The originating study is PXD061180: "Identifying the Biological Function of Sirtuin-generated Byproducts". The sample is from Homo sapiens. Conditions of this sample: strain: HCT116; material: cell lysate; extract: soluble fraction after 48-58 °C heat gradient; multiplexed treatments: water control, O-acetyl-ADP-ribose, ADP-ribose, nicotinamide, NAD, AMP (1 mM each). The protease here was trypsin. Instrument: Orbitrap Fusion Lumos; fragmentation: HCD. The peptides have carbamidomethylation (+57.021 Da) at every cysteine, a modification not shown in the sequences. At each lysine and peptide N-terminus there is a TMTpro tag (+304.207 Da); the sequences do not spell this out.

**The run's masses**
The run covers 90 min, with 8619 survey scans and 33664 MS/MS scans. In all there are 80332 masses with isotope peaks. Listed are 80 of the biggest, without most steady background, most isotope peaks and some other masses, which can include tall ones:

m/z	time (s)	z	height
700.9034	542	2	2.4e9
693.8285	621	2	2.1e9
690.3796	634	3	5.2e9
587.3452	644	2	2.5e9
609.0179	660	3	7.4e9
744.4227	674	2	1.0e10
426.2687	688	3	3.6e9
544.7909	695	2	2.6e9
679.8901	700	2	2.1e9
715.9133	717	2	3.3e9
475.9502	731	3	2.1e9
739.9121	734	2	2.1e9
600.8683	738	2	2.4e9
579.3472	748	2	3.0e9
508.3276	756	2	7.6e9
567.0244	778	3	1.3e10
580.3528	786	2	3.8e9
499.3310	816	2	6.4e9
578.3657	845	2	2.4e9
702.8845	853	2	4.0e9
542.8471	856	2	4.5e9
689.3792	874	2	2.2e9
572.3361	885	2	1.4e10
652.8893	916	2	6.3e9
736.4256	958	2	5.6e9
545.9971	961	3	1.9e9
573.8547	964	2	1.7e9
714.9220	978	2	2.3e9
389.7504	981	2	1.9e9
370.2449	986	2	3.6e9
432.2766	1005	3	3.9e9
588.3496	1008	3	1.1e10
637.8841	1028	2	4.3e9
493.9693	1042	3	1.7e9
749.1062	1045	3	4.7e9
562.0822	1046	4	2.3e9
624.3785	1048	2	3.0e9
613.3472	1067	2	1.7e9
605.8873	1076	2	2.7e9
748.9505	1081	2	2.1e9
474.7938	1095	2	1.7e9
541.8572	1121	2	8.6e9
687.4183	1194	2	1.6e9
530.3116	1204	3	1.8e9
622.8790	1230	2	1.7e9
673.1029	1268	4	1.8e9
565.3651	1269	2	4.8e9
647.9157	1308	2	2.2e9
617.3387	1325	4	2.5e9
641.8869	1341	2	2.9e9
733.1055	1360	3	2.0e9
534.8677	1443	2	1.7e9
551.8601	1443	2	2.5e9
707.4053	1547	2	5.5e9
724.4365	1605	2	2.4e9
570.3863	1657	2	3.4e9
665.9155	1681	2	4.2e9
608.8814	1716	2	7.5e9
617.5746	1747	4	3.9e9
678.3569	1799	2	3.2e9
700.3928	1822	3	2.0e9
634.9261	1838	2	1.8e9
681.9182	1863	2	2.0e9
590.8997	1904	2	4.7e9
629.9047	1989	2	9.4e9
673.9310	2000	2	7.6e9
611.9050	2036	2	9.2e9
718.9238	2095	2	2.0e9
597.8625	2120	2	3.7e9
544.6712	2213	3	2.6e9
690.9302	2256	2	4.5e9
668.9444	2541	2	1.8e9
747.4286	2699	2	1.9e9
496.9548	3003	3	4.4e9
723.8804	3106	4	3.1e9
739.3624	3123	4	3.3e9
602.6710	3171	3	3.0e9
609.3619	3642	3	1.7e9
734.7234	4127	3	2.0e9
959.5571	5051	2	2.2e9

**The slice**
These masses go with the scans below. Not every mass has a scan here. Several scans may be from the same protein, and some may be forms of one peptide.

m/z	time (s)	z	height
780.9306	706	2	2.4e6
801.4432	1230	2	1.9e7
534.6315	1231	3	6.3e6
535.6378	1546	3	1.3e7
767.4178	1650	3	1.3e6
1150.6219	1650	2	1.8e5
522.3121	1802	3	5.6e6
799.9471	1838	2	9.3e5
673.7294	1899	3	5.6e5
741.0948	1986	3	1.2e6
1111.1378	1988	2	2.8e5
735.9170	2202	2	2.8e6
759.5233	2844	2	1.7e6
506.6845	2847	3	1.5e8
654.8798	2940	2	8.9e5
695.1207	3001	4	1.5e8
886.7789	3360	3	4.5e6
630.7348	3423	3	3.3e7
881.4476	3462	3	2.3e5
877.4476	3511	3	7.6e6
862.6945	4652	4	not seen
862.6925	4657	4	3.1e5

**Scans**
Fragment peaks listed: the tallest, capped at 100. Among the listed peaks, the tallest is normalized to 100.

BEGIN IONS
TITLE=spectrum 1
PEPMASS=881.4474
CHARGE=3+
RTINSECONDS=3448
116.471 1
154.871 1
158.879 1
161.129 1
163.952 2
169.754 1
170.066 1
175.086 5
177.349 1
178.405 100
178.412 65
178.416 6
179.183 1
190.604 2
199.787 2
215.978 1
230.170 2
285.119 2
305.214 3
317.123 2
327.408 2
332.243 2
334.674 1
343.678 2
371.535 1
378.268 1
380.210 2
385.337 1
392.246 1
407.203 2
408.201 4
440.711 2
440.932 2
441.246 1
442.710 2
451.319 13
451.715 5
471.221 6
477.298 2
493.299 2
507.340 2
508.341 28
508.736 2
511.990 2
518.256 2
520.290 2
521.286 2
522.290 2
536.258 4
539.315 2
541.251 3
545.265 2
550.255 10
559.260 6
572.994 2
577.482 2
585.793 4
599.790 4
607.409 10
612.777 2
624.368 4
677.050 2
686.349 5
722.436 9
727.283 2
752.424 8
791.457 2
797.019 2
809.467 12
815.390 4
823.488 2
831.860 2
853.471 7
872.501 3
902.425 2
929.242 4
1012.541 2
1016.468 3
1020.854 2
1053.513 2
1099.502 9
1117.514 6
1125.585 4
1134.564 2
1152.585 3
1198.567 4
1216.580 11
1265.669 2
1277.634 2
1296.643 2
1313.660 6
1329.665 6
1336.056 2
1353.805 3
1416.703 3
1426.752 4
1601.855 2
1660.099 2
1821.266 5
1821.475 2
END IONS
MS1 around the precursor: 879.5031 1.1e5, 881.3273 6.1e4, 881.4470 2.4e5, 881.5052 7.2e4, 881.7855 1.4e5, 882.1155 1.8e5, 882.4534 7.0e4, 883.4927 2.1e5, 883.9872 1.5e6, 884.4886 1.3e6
Leading candidate: SFM[+15.9949]ESGGTVLSTNW[+15.9949]SDVGK (fair, 75%)
Source protein: Protein SGT1 homolog (SUGT1, Q9Y2Z0), if the peptide is right
Peaks accounted for: 451.319 = y1, 508.341 = y2, 607.409 = y3, 722.436 = y4, 809.467 = y5, 1125.585 = y7, 1313.660 = y9, 1426.752 = y10, 392.246 = b1, 539.315 = b2, 686.349 = b3, 815.390 = b4, 902.425 = b5, 1016.468 = b7, 1117.514 = b8, 1216.580 = b9, 1329.665 = b10, 1416.703 = b11, 791.457 = y5-18, 1296.643 = y9-17, 1053.513 = b8-64, 1099.502 = b8-18, 1152.585 = b9-64, 1198.567 = b9-18, 1265.669 = b10-64, 305.214 = intact tag

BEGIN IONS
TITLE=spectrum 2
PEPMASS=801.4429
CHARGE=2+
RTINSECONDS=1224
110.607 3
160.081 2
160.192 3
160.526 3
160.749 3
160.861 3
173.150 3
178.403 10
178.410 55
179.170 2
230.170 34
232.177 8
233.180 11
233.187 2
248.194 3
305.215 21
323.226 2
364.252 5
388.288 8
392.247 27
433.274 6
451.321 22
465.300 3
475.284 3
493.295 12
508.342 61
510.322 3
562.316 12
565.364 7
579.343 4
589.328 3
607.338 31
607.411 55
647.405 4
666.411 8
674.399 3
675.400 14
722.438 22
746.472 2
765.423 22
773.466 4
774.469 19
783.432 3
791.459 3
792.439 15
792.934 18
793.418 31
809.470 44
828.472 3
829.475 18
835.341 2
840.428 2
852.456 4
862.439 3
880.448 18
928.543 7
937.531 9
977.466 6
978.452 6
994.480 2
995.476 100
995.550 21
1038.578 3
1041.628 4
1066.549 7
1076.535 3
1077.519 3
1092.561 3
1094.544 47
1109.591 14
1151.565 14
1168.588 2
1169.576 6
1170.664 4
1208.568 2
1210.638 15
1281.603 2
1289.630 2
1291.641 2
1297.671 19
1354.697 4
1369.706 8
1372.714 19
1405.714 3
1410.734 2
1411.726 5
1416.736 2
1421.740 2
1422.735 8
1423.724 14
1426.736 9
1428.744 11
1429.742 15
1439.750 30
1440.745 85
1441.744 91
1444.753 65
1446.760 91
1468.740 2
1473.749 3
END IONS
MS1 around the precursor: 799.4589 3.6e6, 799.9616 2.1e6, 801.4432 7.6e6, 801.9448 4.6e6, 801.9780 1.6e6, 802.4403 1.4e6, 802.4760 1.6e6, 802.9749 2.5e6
Leading candidate: STNWSDVGK (firm, 99%)
Source protein: Protein SGT1 homolog (SUGT1, Q9Y2Z0)
Peaks accounted for: 451.321 = y1, 508.342 = y2, 607.411 = y3, 722.438 = y4, 809.470 = y5, 995.550 = y6, 1109.591 = y7, 1210.638 = y8, 392.247 = b1, 493.295 = b2, 607.338 = b3, 793.418 = b4, 880.448 = b5, 995.476 = b6, 1094.544 = b7, 1151.565 = b8, 791.459 = y5-18, 1092.561 = y7-17, 475.284 = b2-18, 589.328 = b3-18, 862.439 = b5-18, 977.466 = b6-18, 978.452 = b6-17, 1076.535 = b7-18, 1077.519 = b7-17, 364.252 = a1, 465.300 = a2, 579.343 = a3, 765.423 = a4, 852.456 = a5, 1066.549 = a7, 792.439 = parent-18^2+, 792.934 = parent-17^2+, 305.215 = intact tag

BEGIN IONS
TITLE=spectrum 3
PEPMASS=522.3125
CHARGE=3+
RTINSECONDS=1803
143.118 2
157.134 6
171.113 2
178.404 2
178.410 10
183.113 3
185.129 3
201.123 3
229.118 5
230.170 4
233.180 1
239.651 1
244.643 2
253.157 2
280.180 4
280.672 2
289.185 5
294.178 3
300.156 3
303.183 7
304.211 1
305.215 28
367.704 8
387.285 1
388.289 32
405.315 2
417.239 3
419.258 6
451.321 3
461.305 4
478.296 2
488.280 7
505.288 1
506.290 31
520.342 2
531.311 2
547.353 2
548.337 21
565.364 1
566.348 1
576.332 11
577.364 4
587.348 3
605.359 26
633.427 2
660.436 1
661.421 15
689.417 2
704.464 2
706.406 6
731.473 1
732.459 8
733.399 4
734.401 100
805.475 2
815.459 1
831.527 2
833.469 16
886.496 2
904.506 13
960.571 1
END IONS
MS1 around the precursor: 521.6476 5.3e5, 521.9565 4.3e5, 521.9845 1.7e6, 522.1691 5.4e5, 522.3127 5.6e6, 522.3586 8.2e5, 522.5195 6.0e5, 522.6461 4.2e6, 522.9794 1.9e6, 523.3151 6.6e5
Leading candidate: NSVEVALN[-17.0265]K (fair, 75%)
Source protein: Tyrosine--tRNA ligase, cytoplasmic (YARS1, P54577), if the peptide is right
Peaks accounted for: 451.321 = y1, 548.337 = y2, 661.421 = y3, 732.459 = y4, 831.527 = y5, 960.571 = y6, 419.258 = b1, 506.290 = b2, 605.359 = b3, 734.401 = b4, 833.469 = b5, 904.506 = b6, 531.311 = y2-17, 488.280 = b2-18, 587.348 = b3-18, 815.459 = b5-18, 886.496 = b6-18, 478.296 = a2, 577.364 = a3, 706.406 = a4, 805.475 = a5, 143.118 = VA-28 internal, 157.134 = AL-28 internal, 171.113 = VA internal, 185.129 = AL internal, 201.123 = VE-28 internal, 229.118 = VE internal, 300.156 = EVA internal, 305.215 = intact tag

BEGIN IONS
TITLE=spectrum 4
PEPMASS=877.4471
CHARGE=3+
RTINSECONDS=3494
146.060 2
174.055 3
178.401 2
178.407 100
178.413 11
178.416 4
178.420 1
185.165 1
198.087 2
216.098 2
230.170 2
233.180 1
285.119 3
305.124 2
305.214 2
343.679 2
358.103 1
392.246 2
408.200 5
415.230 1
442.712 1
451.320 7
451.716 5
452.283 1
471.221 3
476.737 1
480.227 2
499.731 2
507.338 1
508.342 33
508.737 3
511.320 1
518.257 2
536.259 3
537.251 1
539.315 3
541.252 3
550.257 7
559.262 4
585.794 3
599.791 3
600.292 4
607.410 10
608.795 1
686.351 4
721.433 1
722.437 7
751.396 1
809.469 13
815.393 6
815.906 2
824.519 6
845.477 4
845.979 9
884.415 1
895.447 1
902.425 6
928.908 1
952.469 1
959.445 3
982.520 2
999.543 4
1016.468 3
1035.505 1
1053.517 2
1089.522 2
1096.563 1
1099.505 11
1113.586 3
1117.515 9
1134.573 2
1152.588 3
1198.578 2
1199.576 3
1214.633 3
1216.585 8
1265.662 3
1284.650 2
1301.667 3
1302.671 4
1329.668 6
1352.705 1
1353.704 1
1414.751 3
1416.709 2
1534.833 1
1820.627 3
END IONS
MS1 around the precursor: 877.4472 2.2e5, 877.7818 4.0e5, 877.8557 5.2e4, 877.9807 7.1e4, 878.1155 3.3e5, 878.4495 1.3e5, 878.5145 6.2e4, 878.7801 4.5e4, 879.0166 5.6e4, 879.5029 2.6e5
Against scan 2, this peptide measures about 1028.45 Da heavier. Recurring here: that scan's b1, y1, y2, y3, y4 and y5.
Leading candidate: SFM[+15.9949]ESGGTVLSTNW[+3.9949]SDVGK (good, 90%)
Source protein: Protein SGT1 homolog (SUGT1, Q9Y2Z0)
Peaks accounted for: 451.320 = y1, 508.342 = y2, 607.410 = y3, 722.437 = y4, 809.469 = y5, 999.543 = y6, 1113.586 = y7, 1214.633 = y8, 1301.667 = y9, 1414.751 = y10, 392.246 = b1, 539.315 = b2, 686.351 = b3, 815.393 = b4, 902.425 = b5, 959.445 = b6, 1016.468 = b7, 1117.515 = b8, 1216.585 = b9, 1329.668 = b10, 1416.709 = b11, 982.520 = y6-17, 1096.563 = y7-17, 1284.650 = y9-17, 751.396 = b4-64, 884.415 = b5-18, 895.447 = b6-64, 952.469 = b7-64, 1053.517 = b8-64, 1099.505 = b8-18, 1152.588 = b9-64, 1198.578 = b9-18, 1265.662 = b10-64, 1352.705 = b11-64, 511.320 = a2, 1089.522 = a8, 198.087 = GGT-18 internal, 216.098 = GGT internal, 305.214 = intact tag, 1199.576 = b9-18 M+1, 1302.671 = y9 M+1, 1353.704 = b11-64 M+1

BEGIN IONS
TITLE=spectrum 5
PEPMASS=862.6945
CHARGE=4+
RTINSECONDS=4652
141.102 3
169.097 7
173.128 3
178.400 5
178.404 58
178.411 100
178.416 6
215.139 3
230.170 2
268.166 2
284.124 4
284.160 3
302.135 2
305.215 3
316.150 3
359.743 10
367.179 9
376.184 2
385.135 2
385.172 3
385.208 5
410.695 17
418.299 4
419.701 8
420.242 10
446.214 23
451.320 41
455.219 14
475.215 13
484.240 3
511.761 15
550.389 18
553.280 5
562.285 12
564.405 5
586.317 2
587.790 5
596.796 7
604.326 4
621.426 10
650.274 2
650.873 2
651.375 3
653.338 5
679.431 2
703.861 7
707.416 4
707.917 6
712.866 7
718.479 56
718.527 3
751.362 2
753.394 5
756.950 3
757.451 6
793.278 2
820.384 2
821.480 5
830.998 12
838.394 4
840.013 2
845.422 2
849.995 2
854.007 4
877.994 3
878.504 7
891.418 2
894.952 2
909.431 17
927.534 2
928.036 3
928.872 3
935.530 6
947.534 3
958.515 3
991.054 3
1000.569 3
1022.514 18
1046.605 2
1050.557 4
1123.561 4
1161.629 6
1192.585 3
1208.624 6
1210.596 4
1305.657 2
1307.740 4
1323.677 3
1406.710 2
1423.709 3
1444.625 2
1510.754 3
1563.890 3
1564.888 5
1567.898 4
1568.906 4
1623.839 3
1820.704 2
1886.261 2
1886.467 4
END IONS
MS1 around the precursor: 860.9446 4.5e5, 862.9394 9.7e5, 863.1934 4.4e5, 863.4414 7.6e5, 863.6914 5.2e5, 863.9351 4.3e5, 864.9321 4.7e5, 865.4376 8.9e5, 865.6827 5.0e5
Leading candidate: DPSM[+15.9949]SAITSLTVDSVISSQGTDGCPAVK (firm, 99%)
Source protein: Zinc finger FYVE domain-containing protein 9 (ZFYVE9, O95405)
Peaks accounted for: 451.320 = y1, 550.389 = y2, 621.426 = y3, 718.479 = y4, 359.743 = y4^2+, 878.504 = y5, 935.530 = y6, 1050.557 = y7, 1208.624 = y9, 1423.709 = y11, 1510.754 = y12, 1623.839 = y13, 420.242 = b1, 604.326 = b3, 751.362 = b4, 838.394 = b5, 909.431 = b6, 1022.514 = b7, 1123.561 = b8, 1210.596 = b9, 1323.677 = b10, 586.317 = b3-18, 820.384 = b5-18, 891.418 = b6-18, 958.515 = b7-64, 1192.585 = b9-18, 1305.657 = b10-18, 1406.710 = b11-18, 268.166 = PAV internal, 284.124 = VDS-18 internal, 302.135 = VDS internal, 316.150 = TVD internal, 305.215 = intact tag

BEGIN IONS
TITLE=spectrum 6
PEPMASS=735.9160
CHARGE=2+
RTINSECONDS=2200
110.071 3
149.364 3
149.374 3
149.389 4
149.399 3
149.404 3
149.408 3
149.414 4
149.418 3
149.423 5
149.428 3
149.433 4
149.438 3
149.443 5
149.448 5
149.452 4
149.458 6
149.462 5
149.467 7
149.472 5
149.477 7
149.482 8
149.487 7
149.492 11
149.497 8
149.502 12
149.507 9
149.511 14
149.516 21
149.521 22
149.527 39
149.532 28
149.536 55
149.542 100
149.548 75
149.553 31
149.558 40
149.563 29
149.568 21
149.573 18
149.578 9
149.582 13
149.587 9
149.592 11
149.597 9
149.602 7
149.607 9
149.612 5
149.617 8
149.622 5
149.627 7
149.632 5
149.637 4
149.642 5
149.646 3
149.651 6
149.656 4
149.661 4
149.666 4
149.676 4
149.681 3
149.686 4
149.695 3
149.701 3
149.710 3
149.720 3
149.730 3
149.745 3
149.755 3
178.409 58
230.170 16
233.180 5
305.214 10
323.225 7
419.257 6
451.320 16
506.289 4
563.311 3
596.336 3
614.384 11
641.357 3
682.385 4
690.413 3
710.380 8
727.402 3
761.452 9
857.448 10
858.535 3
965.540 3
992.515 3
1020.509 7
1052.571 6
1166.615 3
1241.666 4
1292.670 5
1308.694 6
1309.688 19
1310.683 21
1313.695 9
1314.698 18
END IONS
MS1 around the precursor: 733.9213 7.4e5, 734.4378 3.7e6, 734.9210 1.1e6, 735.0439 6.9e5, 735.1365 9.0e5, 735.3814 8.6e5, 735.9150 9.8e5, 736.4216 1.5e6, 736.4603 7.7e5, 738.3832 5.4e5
Leading candidate: NSGFFYK (tentative, 60%)
Source protein: T-complex protein 1 subunit zeta (CCT6A, P40227) (or a close relative), if the peptide is right
Peaks accounted for: 451.320 = y1, 614.384 = y2, 761.452 = y3, 965.540 = y5, 1052.571 = y6, 419.257 = b1, 506.289 = b2, 563.311 = b3, 710.380 = b4, 857.448 = b5, 1020.509 = b6, 682.385 = a4, 992.515 = a6, 727.402 = parent-17^2+, 305.214 = intact tag

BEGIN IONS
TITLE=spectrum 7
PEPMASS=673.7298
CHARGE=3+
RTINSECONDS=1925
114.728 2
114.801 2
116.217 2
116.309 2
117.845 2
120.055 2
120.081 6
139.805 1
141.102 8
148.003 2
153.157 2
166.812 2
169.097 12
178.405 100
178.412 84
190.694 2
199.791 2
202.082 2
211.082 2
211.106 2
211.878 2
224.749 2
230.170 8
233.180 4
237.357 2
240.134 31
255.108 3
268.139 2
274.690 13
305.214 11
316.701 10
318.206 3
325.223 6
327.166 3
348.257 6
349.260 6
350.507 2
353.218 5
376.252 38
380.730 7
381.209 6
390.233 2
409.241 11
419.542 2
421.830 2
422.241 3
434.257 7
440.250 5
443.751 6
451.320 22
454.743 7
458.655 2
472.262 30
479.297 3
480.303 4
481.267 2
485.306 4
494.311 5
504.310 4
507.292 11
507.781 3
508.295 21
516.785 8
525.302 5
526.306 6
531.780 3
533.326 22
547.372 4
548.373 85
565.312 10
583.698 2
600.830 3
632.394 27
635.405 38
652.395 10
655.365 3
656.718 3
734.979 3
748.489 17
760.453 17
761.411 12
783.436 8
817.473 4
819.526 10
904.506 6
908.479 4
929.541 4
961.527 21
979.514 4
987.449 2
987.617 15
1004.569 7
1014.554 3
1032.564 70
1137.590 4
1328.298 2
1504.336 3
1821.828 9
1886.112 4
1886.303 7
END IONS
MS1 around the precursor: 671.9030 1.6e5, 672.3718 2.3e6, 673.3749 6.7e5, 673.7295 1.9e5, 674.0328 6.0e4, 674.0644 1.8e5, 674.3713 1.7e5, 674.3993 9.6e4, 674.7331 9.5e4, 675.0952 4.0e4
Leading candidate: EVVQGSGAPAALSPK (firm, 99%)
Source protein: Beta/gamma crystallin domain-containing protein 2 (CRYBG2, Q8N1P7)
Peaks accounted for: 451.320 = y1, 548.373 = y2, 274.690 = y2^2+, 635.405 = y3, 318.206 = y3^2+, 748.489 = y4, 819.526 = y5, 987.617 = y7, 494.311 = y7^2+, 434.257 = b1, 533.326 = b2, 632.394 = b3, 760.453 = b4, 817.473 = b5, 904.506 = b6, 961.527 = b7, 1032.564 = b8, 485.306 = y7-18^2+, 1014.554 = b8-18, 1004.569 = a8, 202.082 = GSG internal, 240.134 = APA internal, 353.218 = PAAL internal, 440.250 = PAALS internal, 305.214 = intact tag

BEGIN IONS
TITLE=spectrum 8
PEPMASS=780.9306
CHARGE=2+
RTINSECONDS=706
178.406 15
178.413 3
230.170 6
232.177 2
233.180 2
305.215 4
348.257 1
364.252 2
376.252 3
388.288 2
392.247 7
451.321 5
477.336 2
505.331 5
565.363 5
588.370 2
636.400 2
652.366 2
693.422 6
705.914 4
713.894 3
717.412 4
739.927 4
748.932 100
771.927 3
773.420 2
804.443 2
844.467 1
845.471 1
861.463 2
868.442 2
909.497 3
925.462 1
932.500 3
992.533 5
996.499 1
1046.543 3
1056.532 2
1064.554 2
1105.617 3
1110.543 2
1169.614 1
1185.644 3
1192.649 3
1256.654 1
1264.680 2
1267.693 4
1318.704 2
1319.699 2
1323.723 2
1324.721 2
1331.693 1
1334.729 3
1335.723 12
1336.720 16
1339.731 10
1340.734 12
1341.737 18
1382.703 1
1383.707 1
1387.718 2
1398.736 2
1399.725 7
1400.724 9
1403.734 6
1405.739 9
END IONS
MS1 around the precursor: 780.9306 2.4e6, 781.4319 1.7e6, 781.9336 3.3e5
Leading candidate: SLM[+15.9949]ESGANK (good, 90%)
Source protein: EH domain-binding protein 1-like protein 1 (EHBP1L1, Q8N3D4)
Peaks accounted for: 451.321 = y1, 565.363 = y2, 636.400 = y3, 693.422 = y4, 909.497 = y6, 1056.532 = y7, 1169.614 = y8, 392.247 = b1, 505.331 = b2, 652.366 = b3, 868.442 = b5, 925.462 = b6, 996.499 = b7, 1110.543 = b8, 992.533 = y7-64, 1105.617 = y8-64, 588.370 = b3-64, 717.412 = b4-64, 804.443 = b5-64, 861.463 = b6-64, 932.500 = b7-64, 1046.543 = b8-64, 364.252 = a1, 477.336 = a2, 748.932 = parent-64^2+, 771.927 = parent-18^2+, 305.215 = intact tag

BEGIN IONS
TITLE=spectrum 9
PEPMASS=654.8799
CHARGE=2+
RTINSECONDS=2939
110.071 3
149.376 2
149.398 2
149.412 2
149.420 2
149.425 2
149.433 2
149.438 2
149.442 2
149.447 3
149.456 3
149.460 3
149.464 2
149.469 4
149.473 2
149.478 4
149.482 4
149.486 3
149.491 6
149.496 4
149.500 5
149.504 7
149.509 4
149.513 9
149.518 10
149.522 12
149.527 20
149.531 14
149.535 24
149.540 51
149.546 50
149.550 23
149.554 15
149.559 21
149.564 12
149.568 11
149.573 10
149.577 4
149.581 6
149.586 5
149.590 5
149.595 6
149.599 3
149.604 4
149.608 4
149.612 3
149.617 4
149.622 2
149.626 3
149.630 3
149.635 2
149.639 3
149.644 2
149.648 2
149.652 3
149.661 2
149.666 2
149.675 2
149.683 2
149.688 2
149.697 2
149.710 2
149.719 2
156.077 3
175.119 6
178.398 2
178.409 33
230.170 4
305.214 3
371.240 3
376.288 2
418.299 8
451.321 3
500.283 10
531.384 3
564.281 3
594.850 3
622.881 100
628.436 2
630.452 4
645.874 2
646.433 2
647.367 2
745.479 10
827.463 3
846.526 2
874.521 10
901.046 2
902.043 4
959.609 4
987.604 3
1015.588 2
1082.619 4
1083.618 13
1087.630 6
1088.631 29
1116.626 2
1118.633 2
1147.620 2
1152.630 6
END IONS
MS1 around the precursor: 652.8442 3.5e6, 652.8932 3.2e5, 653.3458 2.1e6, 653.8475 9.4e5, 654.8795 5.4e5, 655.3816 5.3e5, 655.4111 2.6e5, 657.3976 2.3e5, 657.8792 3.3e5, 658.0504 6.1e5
Leading candidate: LLVDEIM[+15.9949]R (good, 85%)
Source protein: T-complex protein 1 subunit zeta (CCT6A, P40227) (or a close relative)
Peaks accounted for: 175.119 = y1, 564.281 = y4, 418.299 = b1, 531.384 = b2, 630.452 = b3, 745.479 = b4, 874.521 = b5, 987.604 = b6, 371.240 = y3-64, 500.283 = y4-64, 827.463 = y7-64, 1116.626 = b7-18, 846.526 = a5, 959.609 = a6, 622.881 = parent-64^2+, 645.874 = parent-18^2+, 305.214 = intact tag

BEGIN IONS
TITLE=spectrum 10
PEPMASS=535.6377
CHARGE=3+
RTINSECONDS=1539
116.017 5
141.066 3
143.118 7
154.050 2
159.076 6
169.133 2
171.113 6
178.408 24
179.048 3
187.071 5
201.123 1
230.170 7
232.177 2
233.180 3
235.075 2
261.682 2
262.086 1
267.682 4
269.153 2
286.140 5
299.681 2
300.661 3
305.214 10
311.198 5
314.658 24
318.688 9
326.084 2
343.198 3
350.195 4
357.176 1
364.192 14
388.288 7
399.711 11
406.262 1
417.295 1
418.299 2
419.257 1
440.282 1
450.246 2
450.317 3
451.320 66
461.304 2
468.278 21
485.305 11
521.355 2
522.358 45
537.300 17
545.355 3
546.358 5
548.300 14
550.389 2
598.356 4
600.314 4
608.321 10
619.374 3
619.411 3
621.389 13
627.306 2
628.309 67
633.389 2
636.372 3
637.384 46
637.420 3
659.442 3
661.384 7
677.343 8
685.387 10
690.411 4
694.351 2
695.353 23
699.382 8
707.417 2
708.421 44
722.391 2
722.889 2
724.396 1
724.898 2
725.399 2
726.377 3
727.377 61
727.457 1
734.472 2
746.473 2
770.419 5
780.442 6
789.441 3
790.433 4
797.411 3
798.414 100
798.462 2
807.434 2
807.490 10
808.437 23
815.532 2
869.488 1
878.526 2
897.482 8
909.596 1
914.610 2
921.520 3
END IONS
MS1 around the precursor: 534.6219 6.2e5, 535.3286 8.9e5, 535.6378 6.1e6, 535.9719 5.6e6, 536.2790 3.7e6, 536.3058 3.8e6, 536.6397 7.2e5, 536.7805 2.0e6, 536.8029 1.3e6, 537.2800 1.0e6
Leading candidate: YCVAVADAK (firm, 99%)
Source protein: Protein SGT1 homolog (SUGT1, Q9Y2Z0)
Peaks accounted for: 451.320 = y1, 522.358 = y2, 261.682 = y2^2+, 637.384 = y3, 708.421 = y4, 807.490 = y5, 878.526 = y6, 468.278 = b1, 628.309 = b2, 727.377 = b3, 798.414 = b4, 897.482 = b5, 619.374 = y3-18, 690.411 = y4-18, 440.282 = a1, 600.314 = a2, 699.382 = a3, 770.419 = a4, 869.488 = a5, 143.118 = VA-28 internal, 159.076 = AD-28 internal, 171.113 = VA internal, 187.071 = AD internal, 286.140 = VAD internal, 357.176 = AVAD internal, 305.214 = intact tag

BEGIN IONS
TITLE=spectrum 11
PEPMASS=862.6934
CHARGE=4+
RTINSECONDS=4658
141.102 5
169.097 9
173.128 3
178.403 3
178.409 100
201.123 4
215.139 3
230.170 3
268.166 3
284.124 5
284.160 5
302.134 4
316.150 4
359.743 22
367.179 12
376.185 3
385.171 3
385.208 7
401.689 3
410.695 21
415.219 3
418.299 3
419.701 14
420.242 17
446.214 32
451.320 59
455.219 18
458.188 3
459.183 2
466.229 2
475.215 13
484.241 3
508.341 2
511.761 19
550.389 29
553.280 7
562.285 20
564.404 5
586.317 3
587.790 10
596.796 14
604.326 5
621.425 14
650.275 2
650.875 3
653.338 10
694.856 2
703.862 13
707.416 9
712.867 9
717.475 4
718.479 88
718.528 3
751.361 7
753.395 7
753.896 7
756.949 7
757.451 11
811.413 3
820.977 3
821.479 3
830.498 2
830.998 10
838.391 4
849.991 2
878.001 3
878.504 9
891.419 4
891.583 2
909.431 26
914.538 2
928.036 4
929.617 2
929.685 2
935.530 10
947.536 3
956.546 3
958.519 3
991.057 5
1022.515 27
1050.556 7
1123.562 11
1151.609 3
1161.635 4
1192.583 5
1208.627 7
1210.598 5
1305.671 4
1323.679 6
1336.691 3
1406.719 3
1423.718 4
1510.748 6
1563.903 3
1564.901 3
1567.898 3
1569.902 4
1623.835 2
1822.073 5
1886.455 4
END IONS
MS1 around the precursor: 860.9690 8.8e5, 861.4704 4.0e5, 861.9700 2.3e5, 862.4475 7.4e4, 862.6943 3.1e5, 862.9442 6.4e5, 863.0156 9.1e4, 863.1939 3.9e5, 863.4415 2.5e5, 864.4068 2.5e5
Same precursor as scan 5 and at about the same time. The peaks in common include scan 5's y4^2+, y5, y6, y7, y9, y11, y12 and y13.
Leading candidate: DPSM[+15.9949]SAITSLTVDSVISSQGTDGCPAVK (firm, 99%)
Source protein: Zinc finger FYVE domain-containing protein 9 (ZFYVE9, O95405)
Peaks accounted for: 451.320 = y1, 550.389 = y2, 621.425 = y3, 718.479 = y4, 359.743 = y4^2+, 878.504 = y5, 935.530 = y6, 1050.556 = y7, 1151.609 = y8, 1208.627 = y9, 1336.691 = y10, 1423.718 = y11, 1510.748 = y12, 1623.835 = y13, 420.242 = b1, 604.326 = b3, 751.361 = b4, 838.391 = b5, 909.431 = b6, 1022.515 = b7, 1123.562 = b8, 1210.598 = b9, 1323.679 = b10, 586.317 = b3-18, 891.419 = b6-18, 958.519 = b7-64, 1192.583 = b9-18, 1406.719 = b11-18, 141.102 = PA-28 internal, 169.097 = PA internal, 173.128 = SL-28 internal, 201.123 = SL internal, 215.139 = IT internal, 268.166 = PAV internal, 284.124 = VDS-18 internal, 302.134 = VDS internal, 316.150 = TVD internal, 415.219 = DSVI internal

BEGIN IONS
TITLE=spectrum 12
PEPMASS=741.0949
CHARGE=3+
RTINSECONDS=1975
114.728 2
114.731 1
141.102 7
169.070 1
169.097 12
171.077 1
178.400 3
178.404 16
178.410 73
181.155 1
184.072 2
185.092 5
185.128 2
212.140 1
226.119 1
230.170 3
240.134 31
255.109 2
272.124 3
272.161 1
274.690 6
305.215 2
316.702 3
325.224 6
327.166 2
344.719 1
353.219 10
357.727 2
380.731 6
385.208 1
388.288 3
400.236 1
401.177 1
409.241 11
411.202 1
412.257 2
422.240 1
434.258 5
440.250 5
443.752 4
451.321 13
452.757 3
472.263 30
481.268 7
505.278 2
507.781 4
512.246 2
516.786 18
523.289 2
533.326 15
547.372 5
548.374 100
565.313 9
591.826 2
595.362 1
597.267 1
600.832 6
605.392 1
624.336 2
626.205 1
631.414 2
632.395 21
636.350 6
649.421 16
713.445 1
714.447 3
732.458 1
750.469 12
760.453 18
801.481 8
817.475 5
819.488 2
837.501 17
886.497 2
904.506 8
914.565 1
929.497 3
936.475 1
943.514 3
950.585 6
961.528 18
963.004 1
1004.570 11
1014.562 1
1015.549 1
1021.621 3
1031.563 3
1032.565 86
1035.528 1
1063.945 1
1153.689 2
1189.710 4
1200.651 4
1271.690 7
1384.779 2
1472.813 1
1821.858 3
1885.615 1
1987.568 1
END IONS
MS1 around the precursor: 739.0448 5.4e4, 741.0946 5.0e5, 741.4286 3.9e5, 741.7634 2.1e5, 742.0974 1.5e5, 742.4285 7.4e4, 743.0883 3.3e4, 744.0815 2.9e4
Leading candidate: EVVQGSGAPAALSTTPK (firm, 99%)
Source protein: Beta/gamma crystallin domain-containing protein 2 (CRYBG2, Q8N1P7)
Peaks accounted for: 451.321 = y1, 548.374 = y2, 274.690 = y2^2+, 649.421 = y3, 750.469 = y4, 837.501 = y5, 950.585 = y6, 1021.621 = y7, 1189.710 = y9, 595.362 = y9^2+, 434.258 = b1, 533.326 = b2, 632.395 = b3, 760.453 = b4, 817.475 = b5, 904.506 = b6, 961.528 = b7, 1032.565 = b8, 1200.651 = b10, 1271.690 = b11, 1384.779 = b12, 631.414 = y3-18, 316.702 = y3-17^2+, 732.458 = y4-18, 819.488 = y5-18, 886.497 = b6-18, 943.514 = b7-18, 1014.562 = b8-18, 1004.570 = a8, 141.102 = AP-28 internal, 169.097 = AP internal, 185.128 = AL internal, 226.119 = GAP internal, 240.134 = APA internal, 272.161 = ALS internal, 353.219 = PAAL internal, 440.250 = PAALS internal, 305.215 = intact tag

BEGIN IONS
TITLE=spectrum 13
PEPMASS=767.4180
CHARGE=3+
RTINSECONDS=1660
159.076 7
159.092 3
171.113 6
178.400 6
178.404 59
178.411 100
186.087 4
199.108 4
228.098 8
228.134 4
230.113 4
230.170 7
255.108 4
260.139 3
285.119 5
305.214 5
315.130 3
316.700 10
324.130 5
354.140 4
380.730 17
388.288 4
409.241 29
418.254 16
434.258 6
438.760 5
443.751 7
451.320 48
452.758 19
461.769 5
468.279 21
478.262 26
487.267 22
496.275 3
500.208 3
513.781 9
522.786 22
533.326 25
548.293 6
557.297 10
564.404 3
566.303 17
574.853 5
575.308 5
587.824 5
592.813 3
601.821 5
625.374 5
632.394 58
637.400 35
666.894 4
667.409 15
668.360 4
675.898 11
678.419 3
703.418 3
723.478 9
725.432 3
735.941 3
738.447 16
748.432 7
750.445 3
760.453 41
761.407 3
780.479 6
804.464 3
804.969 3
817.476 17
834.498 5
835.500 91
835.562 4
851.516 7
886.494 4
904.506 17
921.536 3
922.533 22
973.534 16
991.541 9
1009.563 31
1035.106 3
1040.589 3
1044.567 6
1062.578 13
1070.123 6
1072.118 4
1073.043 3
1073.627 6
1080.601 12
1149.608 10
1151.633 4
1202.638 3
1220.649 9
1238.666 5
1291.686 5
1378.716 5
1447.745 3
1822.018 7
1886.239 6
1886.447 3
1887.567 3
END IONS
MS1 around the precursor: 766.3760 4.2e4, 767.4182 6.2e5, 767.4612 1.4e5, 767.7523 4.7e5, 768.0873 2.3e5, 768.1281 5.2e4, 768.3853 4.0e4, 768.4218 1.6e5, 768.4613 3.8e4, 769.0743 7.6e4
Leading candidate: EVVQGSSASAASSPTWK (firm, 99%)
Source protein: Beta/gamma crystallin domain-containing protein 2 (CRYBG2, Q8N1P7)
Peaks accounted for: 451.320 = y1, 637.400 = y2, 738.447 = y3, 835.500 = y4, 418.254 = y4^2+, 922.533 = y5, 461.769 = y5^2+, 1009.563 = y6, 1080.601 = y7, 1151.633 = y8, 1238.666 = y9, 434.258 = b1, 533.326 = b2, 632.394 = b3, 760.453 = b4, 817.476 = b5, 904.506 = b6, 991.541 = b7, 1062.578 = b8, 1149.608 = b9, 1220.649 = b10, 1291.686 = b11, 1378.716 = b12, 886.494 = b6-18, 973.534 = b7-18, 1044.567 = b8-18, 1202.638 = b10-18, 1447.745 = b13-18, 761.407 = parent-18^3+, 159.076 = SA internal, 171.113 = PT-28 internal, 186.087 = QG internal, 199.108 = PT internal, 228.134 = VQ internal, 230.113 = ASA internal, 159.092 = Imm-W, 305.214 = intact tag

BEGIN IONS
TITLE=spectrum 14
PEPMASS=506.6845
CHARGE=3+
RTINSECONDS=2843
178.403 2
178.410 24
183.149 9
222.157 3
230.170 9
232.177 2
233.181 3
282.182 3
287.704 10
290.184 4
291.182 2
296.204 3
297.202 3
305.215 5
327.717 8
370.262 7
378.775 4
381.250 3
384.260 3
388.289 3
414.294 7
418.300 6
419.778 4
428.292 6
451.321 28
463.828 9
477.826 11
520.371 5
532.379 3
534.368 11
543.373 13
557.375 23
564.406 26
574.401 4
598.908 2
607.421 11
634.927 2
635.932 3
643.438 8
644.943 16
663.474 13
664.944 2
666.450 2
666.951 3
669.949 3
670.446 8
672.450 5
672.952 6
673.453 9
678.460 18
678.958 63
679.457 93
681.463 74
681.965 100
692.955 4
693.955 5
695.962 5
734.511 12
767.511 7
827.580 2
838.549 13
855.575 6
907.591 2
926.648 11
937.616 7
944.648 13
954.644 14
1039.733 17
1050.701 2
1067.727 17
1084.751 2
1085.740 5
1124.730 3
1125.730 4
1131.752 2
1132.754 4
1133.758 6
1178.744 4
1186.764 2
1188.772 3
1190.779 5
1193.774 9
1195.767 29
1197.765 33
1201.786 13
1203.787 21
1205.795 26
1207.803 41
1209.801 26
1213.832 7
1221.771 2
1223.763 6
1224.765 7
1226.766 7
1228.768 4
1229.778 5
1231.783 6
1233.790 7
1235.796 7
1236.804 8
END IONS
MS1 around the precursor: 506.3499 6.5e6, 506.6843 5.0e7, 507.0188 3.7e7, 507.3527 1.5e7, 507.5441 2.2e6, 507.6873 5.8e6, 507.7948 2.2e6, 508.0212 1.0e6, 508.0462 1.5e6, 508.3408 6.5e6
Leading candidate: LRPIAVIK (firm, 99%)
Source protein: RNA-splicing ligase RtcB homolog (RTCB, Q9Y3I0)
Peaks accounted for: 451.321 = y1, 564.406 = y2, 663.474 = y3, 734.511 = y4, 944.648 = y6, 418.300 = b1, 574.401 = b2, 287.704 = b2^2+, 855.575 = b5, 428.292 = b5^2+, 954.644 = b6, 477.826 = b6^2+, 1067.727 = b7, 534.368 = b7^2+, 557.375 = b2-17, 327.717 = b3-17^2+, 767.511 = b4-17, 384.260 = b4-17^2+, 838.549 = b5-17, 419.778 = b5-17^2+, 937.616 = b6-17, 1050.701 = b7-17, 827.580 = a5, 926.648 = a6, 1039.733 = a7, 282.182 = PIA internal, 381.250 = PIAV internal, 305.215 = intact tag

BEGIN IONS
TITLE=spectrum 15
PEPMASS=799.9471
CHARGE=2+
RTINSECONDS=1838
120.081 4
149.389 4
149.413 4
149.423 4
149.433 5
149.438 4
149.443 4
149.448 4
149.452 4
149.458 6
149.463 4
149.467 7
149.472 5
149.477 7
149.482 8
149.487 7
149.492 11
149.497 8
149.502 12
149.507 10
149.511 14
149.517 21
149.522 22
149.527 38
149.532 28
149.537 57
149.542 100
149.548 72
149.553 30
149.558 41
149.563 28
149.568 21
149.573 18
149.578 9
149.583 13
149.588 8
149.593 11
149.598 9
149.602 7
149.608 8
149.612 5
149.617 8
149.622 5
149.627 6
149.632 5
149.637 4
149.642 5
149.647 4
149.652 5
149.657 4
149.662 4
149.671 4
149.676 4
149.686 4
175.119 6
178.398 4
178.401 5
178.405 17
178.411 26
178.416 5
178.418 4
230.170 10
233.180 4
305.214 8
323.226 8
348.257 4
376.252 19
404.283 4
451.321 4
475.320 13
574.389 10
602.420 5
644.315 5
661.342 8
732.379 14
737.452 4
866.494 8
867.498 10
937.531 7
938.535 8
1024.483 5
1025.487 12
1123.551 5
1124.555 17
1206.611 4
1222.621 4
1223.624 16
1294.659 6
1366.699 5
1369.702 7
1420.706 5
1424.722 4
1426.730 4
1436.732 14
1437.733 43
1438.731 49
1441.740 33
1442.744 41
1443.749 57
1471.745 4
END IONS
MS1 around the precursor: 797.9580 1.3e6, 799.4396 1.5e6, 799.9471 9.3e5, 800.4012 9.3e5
Leading candidate: AVVYEAPGFQGR selected as M+1 (tentative, 60%)
Source protein: Beta/gamma crystallin domain-containing protein 2 (CRYBG2, Q8N1P7), if the peptide is right
Peaks accounted for: 175.119 = y1, 661.342 = y6, 732.379 = y7, 1024.483 = y9, 1123.551 = y10, 1222.621 = y11, 376.252 = b1, 475.320 = b2, 574.389 = b3, 737.452 = b4, 866.494 = b5, 937.531 = b6, 644.315 = y6-17, 348.257 = a1, 120.081 = Imm-F, 305.214 = intact tag, 867.498 = b5 M+1, 938.535 = b6 M+1, 1025.487 = y9 M+1, 1124.555 = y10 M+1, 1223.624 = y11 M+1

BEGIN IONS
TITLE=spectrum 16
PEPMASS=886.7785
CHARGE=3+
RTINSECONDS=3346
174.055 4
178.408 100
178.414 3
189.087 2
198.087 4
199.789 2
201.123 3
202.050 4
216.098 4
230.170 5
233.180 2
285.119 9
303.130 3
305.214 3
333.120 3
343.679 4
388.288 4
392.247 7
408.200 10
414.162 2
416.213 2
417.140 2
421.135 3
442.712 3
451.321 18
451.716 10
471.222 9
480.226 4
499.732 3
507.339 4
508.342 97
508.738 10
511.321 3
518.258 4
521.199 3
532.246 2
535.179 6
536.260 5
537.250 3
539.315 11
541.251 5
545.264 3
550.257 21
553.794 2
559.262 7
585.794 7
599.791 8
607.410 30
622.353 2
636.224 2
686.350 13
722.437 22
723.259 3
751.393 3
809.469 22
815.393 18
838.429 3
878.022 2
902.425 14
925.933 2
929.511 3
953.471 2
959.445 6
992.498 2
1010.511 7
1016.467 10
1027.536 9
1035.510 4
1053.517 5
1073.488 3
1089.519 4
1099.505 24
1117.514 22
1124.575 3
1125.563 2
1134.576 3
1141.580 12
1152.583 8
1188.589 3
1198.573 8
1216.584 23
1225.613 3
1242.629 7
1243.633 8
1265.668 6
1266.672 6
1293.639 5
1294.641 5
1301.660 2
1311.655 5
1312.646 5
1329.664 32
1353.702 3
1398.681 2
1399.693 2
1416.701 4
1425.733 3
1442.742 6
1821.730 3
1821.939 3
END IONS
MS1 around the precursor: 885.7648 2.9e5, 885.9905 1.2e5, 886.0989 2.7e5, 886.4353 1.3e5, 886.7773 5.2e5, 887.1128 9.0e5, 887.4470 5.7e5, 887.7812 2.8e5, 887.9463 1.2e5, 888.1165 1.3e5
Compared with scan 4, the neutral mass is about 27.99 Da heavier. Shared peaks include scan 4's b9, b10, b11, y1, y2, y3, y4 and y5. Moved by the same mass: scan 4's y6 to 1027.536, y7 to 1141.580, y8 to 1242.629, y10 to 1442.742.
Leading candidate: SFM[+15.9949]ESGGTVLSTNW[+31.9898]SDVGK (good, 90%)
Source protein: Protein SGT1 homolog (SUGT1, Q9Y2Z0)
Peaks accounted for: 451.321 = y1, 508.342 = y2, 607.410 = y3, 722.437 = y4, 809.469 = y5, 1027.536 = y6, 1141.580 = y7, 1242.629 = y8, 1442.742 = y10, 392.247 = b1, 539.315 = b2, 686.350 = b3, 815.393 = b4, 902.425 = b5, 959.445 = b6, 1016.467 = b7, 1117.514 = b8, 1216.584 = b9, 1329.664 = b10, 1416.701 = b11, 1010.511 = y6-17, 1225.613 = y8-17, 1312.646 = y9-17, 622.353 = b3-64, 751.393 = b4-64, 838.429 = b5-64, 1053.517 = b8-64, 1099.505 = b8-18, 1152.583 = b9-64, 1198.573 = b9-18, 1265.668 = b10-64, 1311.655 = b10-18, 1398.681 = b11-18, 511.321 = a2, 1089.519 = a8, 1188.589 = a9, 189.087 = ST internal, 198.087 = TN-18 internal, 201.123 = TV internal, 216.098 = TN internal, 285.119 = STN-18 internal, 303.130 = STN internal, 333.120 = NW[+31.9898] internal, 416.213 = LSTN internal, 421.135 = W[+31.9898]SD internal, 521.199 = STNW[+31.9898] internal, 535.179 = NW[+31.9898]SD internal, 305.214 = intact tag, 1243.633 = y8 M+1, 1266.672 = b10-64 M+1, 1399.693 = b11-18 M+1

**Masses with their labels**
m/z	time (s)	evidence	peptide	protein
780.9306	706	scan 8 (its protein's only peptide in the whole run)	SLM[+15.9949]ESGANK	EHBP1L1 (rests on one peptide)
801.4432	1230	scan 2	STNWSDVGK	SUGT1
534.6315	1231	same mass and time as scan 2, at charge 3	STNWSDVGK	SUGT1
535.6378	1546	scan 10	YCVAVADAK	SUGT1
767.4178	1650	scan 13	EVVQGSSASAASSPTWK	CRYBG2
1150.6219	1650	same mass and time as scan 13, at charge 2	EVVQGSSASAASSPTWK	CRYBG2
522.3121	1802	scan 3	NSVEVALN[-17.0265]K (uncertain)	YARS1, if the peptide is right
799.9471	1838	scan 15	AVVYEAPGFQGR selected as M+1 (uncertain)	CRYBG2, if the peptide is right
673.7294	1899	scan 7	EVVQGSGAPAALSPK	CRYBG2
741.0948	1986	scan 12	EVVQGSGAPAALSTTPK	CRYBG2
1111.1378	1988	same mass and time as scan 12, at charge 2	EVVQGSGAPAALSTTPK	CRYBG2
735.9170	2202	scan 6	NSGFFYK (uncertain)	CCT6A (or a close relative), if the peptide is right
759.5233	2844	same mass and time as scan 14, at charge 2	LRPIAVIK	RTCB
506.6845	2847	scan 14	LRPIAVIK	RTCB
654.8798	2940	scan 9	LLVDEIM[+15.9949]R	CCT6A (or a close relative)
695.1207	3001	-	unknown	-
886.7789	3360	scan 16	SFM[+15.9949]ESGGTVLSTNW[+31.9898]SDVGK	SUGT1
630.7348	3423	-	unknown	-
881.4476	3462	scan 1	SFM[+15.9949]ESGGTVLSTNW[+15.9949]SDVGK (uncertain)	SUGT1, if the peptide is right
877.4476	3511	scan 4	SFM[+15.9949]ESGGTVLSTNW[+3.9949]SDVGK	SUGT1
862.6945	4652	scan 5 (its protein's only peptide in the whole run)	DPSM[+15.9949]SAITSLTVDSVISSQGTDGCPAVK	ZFYVE9 (rests on one peptide)
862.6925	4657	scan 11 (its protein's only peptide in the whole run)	DPSM[+15.9949]SAITSLTVDSVISSQGTDGCPAVK	ZFYVE9 (rests on one peptide)

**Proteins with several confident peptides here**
- Scans 2, 4, 10 and 16: 3 peptides of Protein SGT1 homolog (SUGT1, Q9Y2Z0). These scans cover residues 61-69 and 331-349 of its 365 residues. Scan 1 may belong here too.
- Scans 7, 12 and 13: 3 peptides of Beta/gamma crystallin domain-containing protein 2 (CRYBG2, Q8N1P7). These scans cover residues 479-495, 564-580 and 615-629 of its 1661 residues. Scan 15 may belong here too.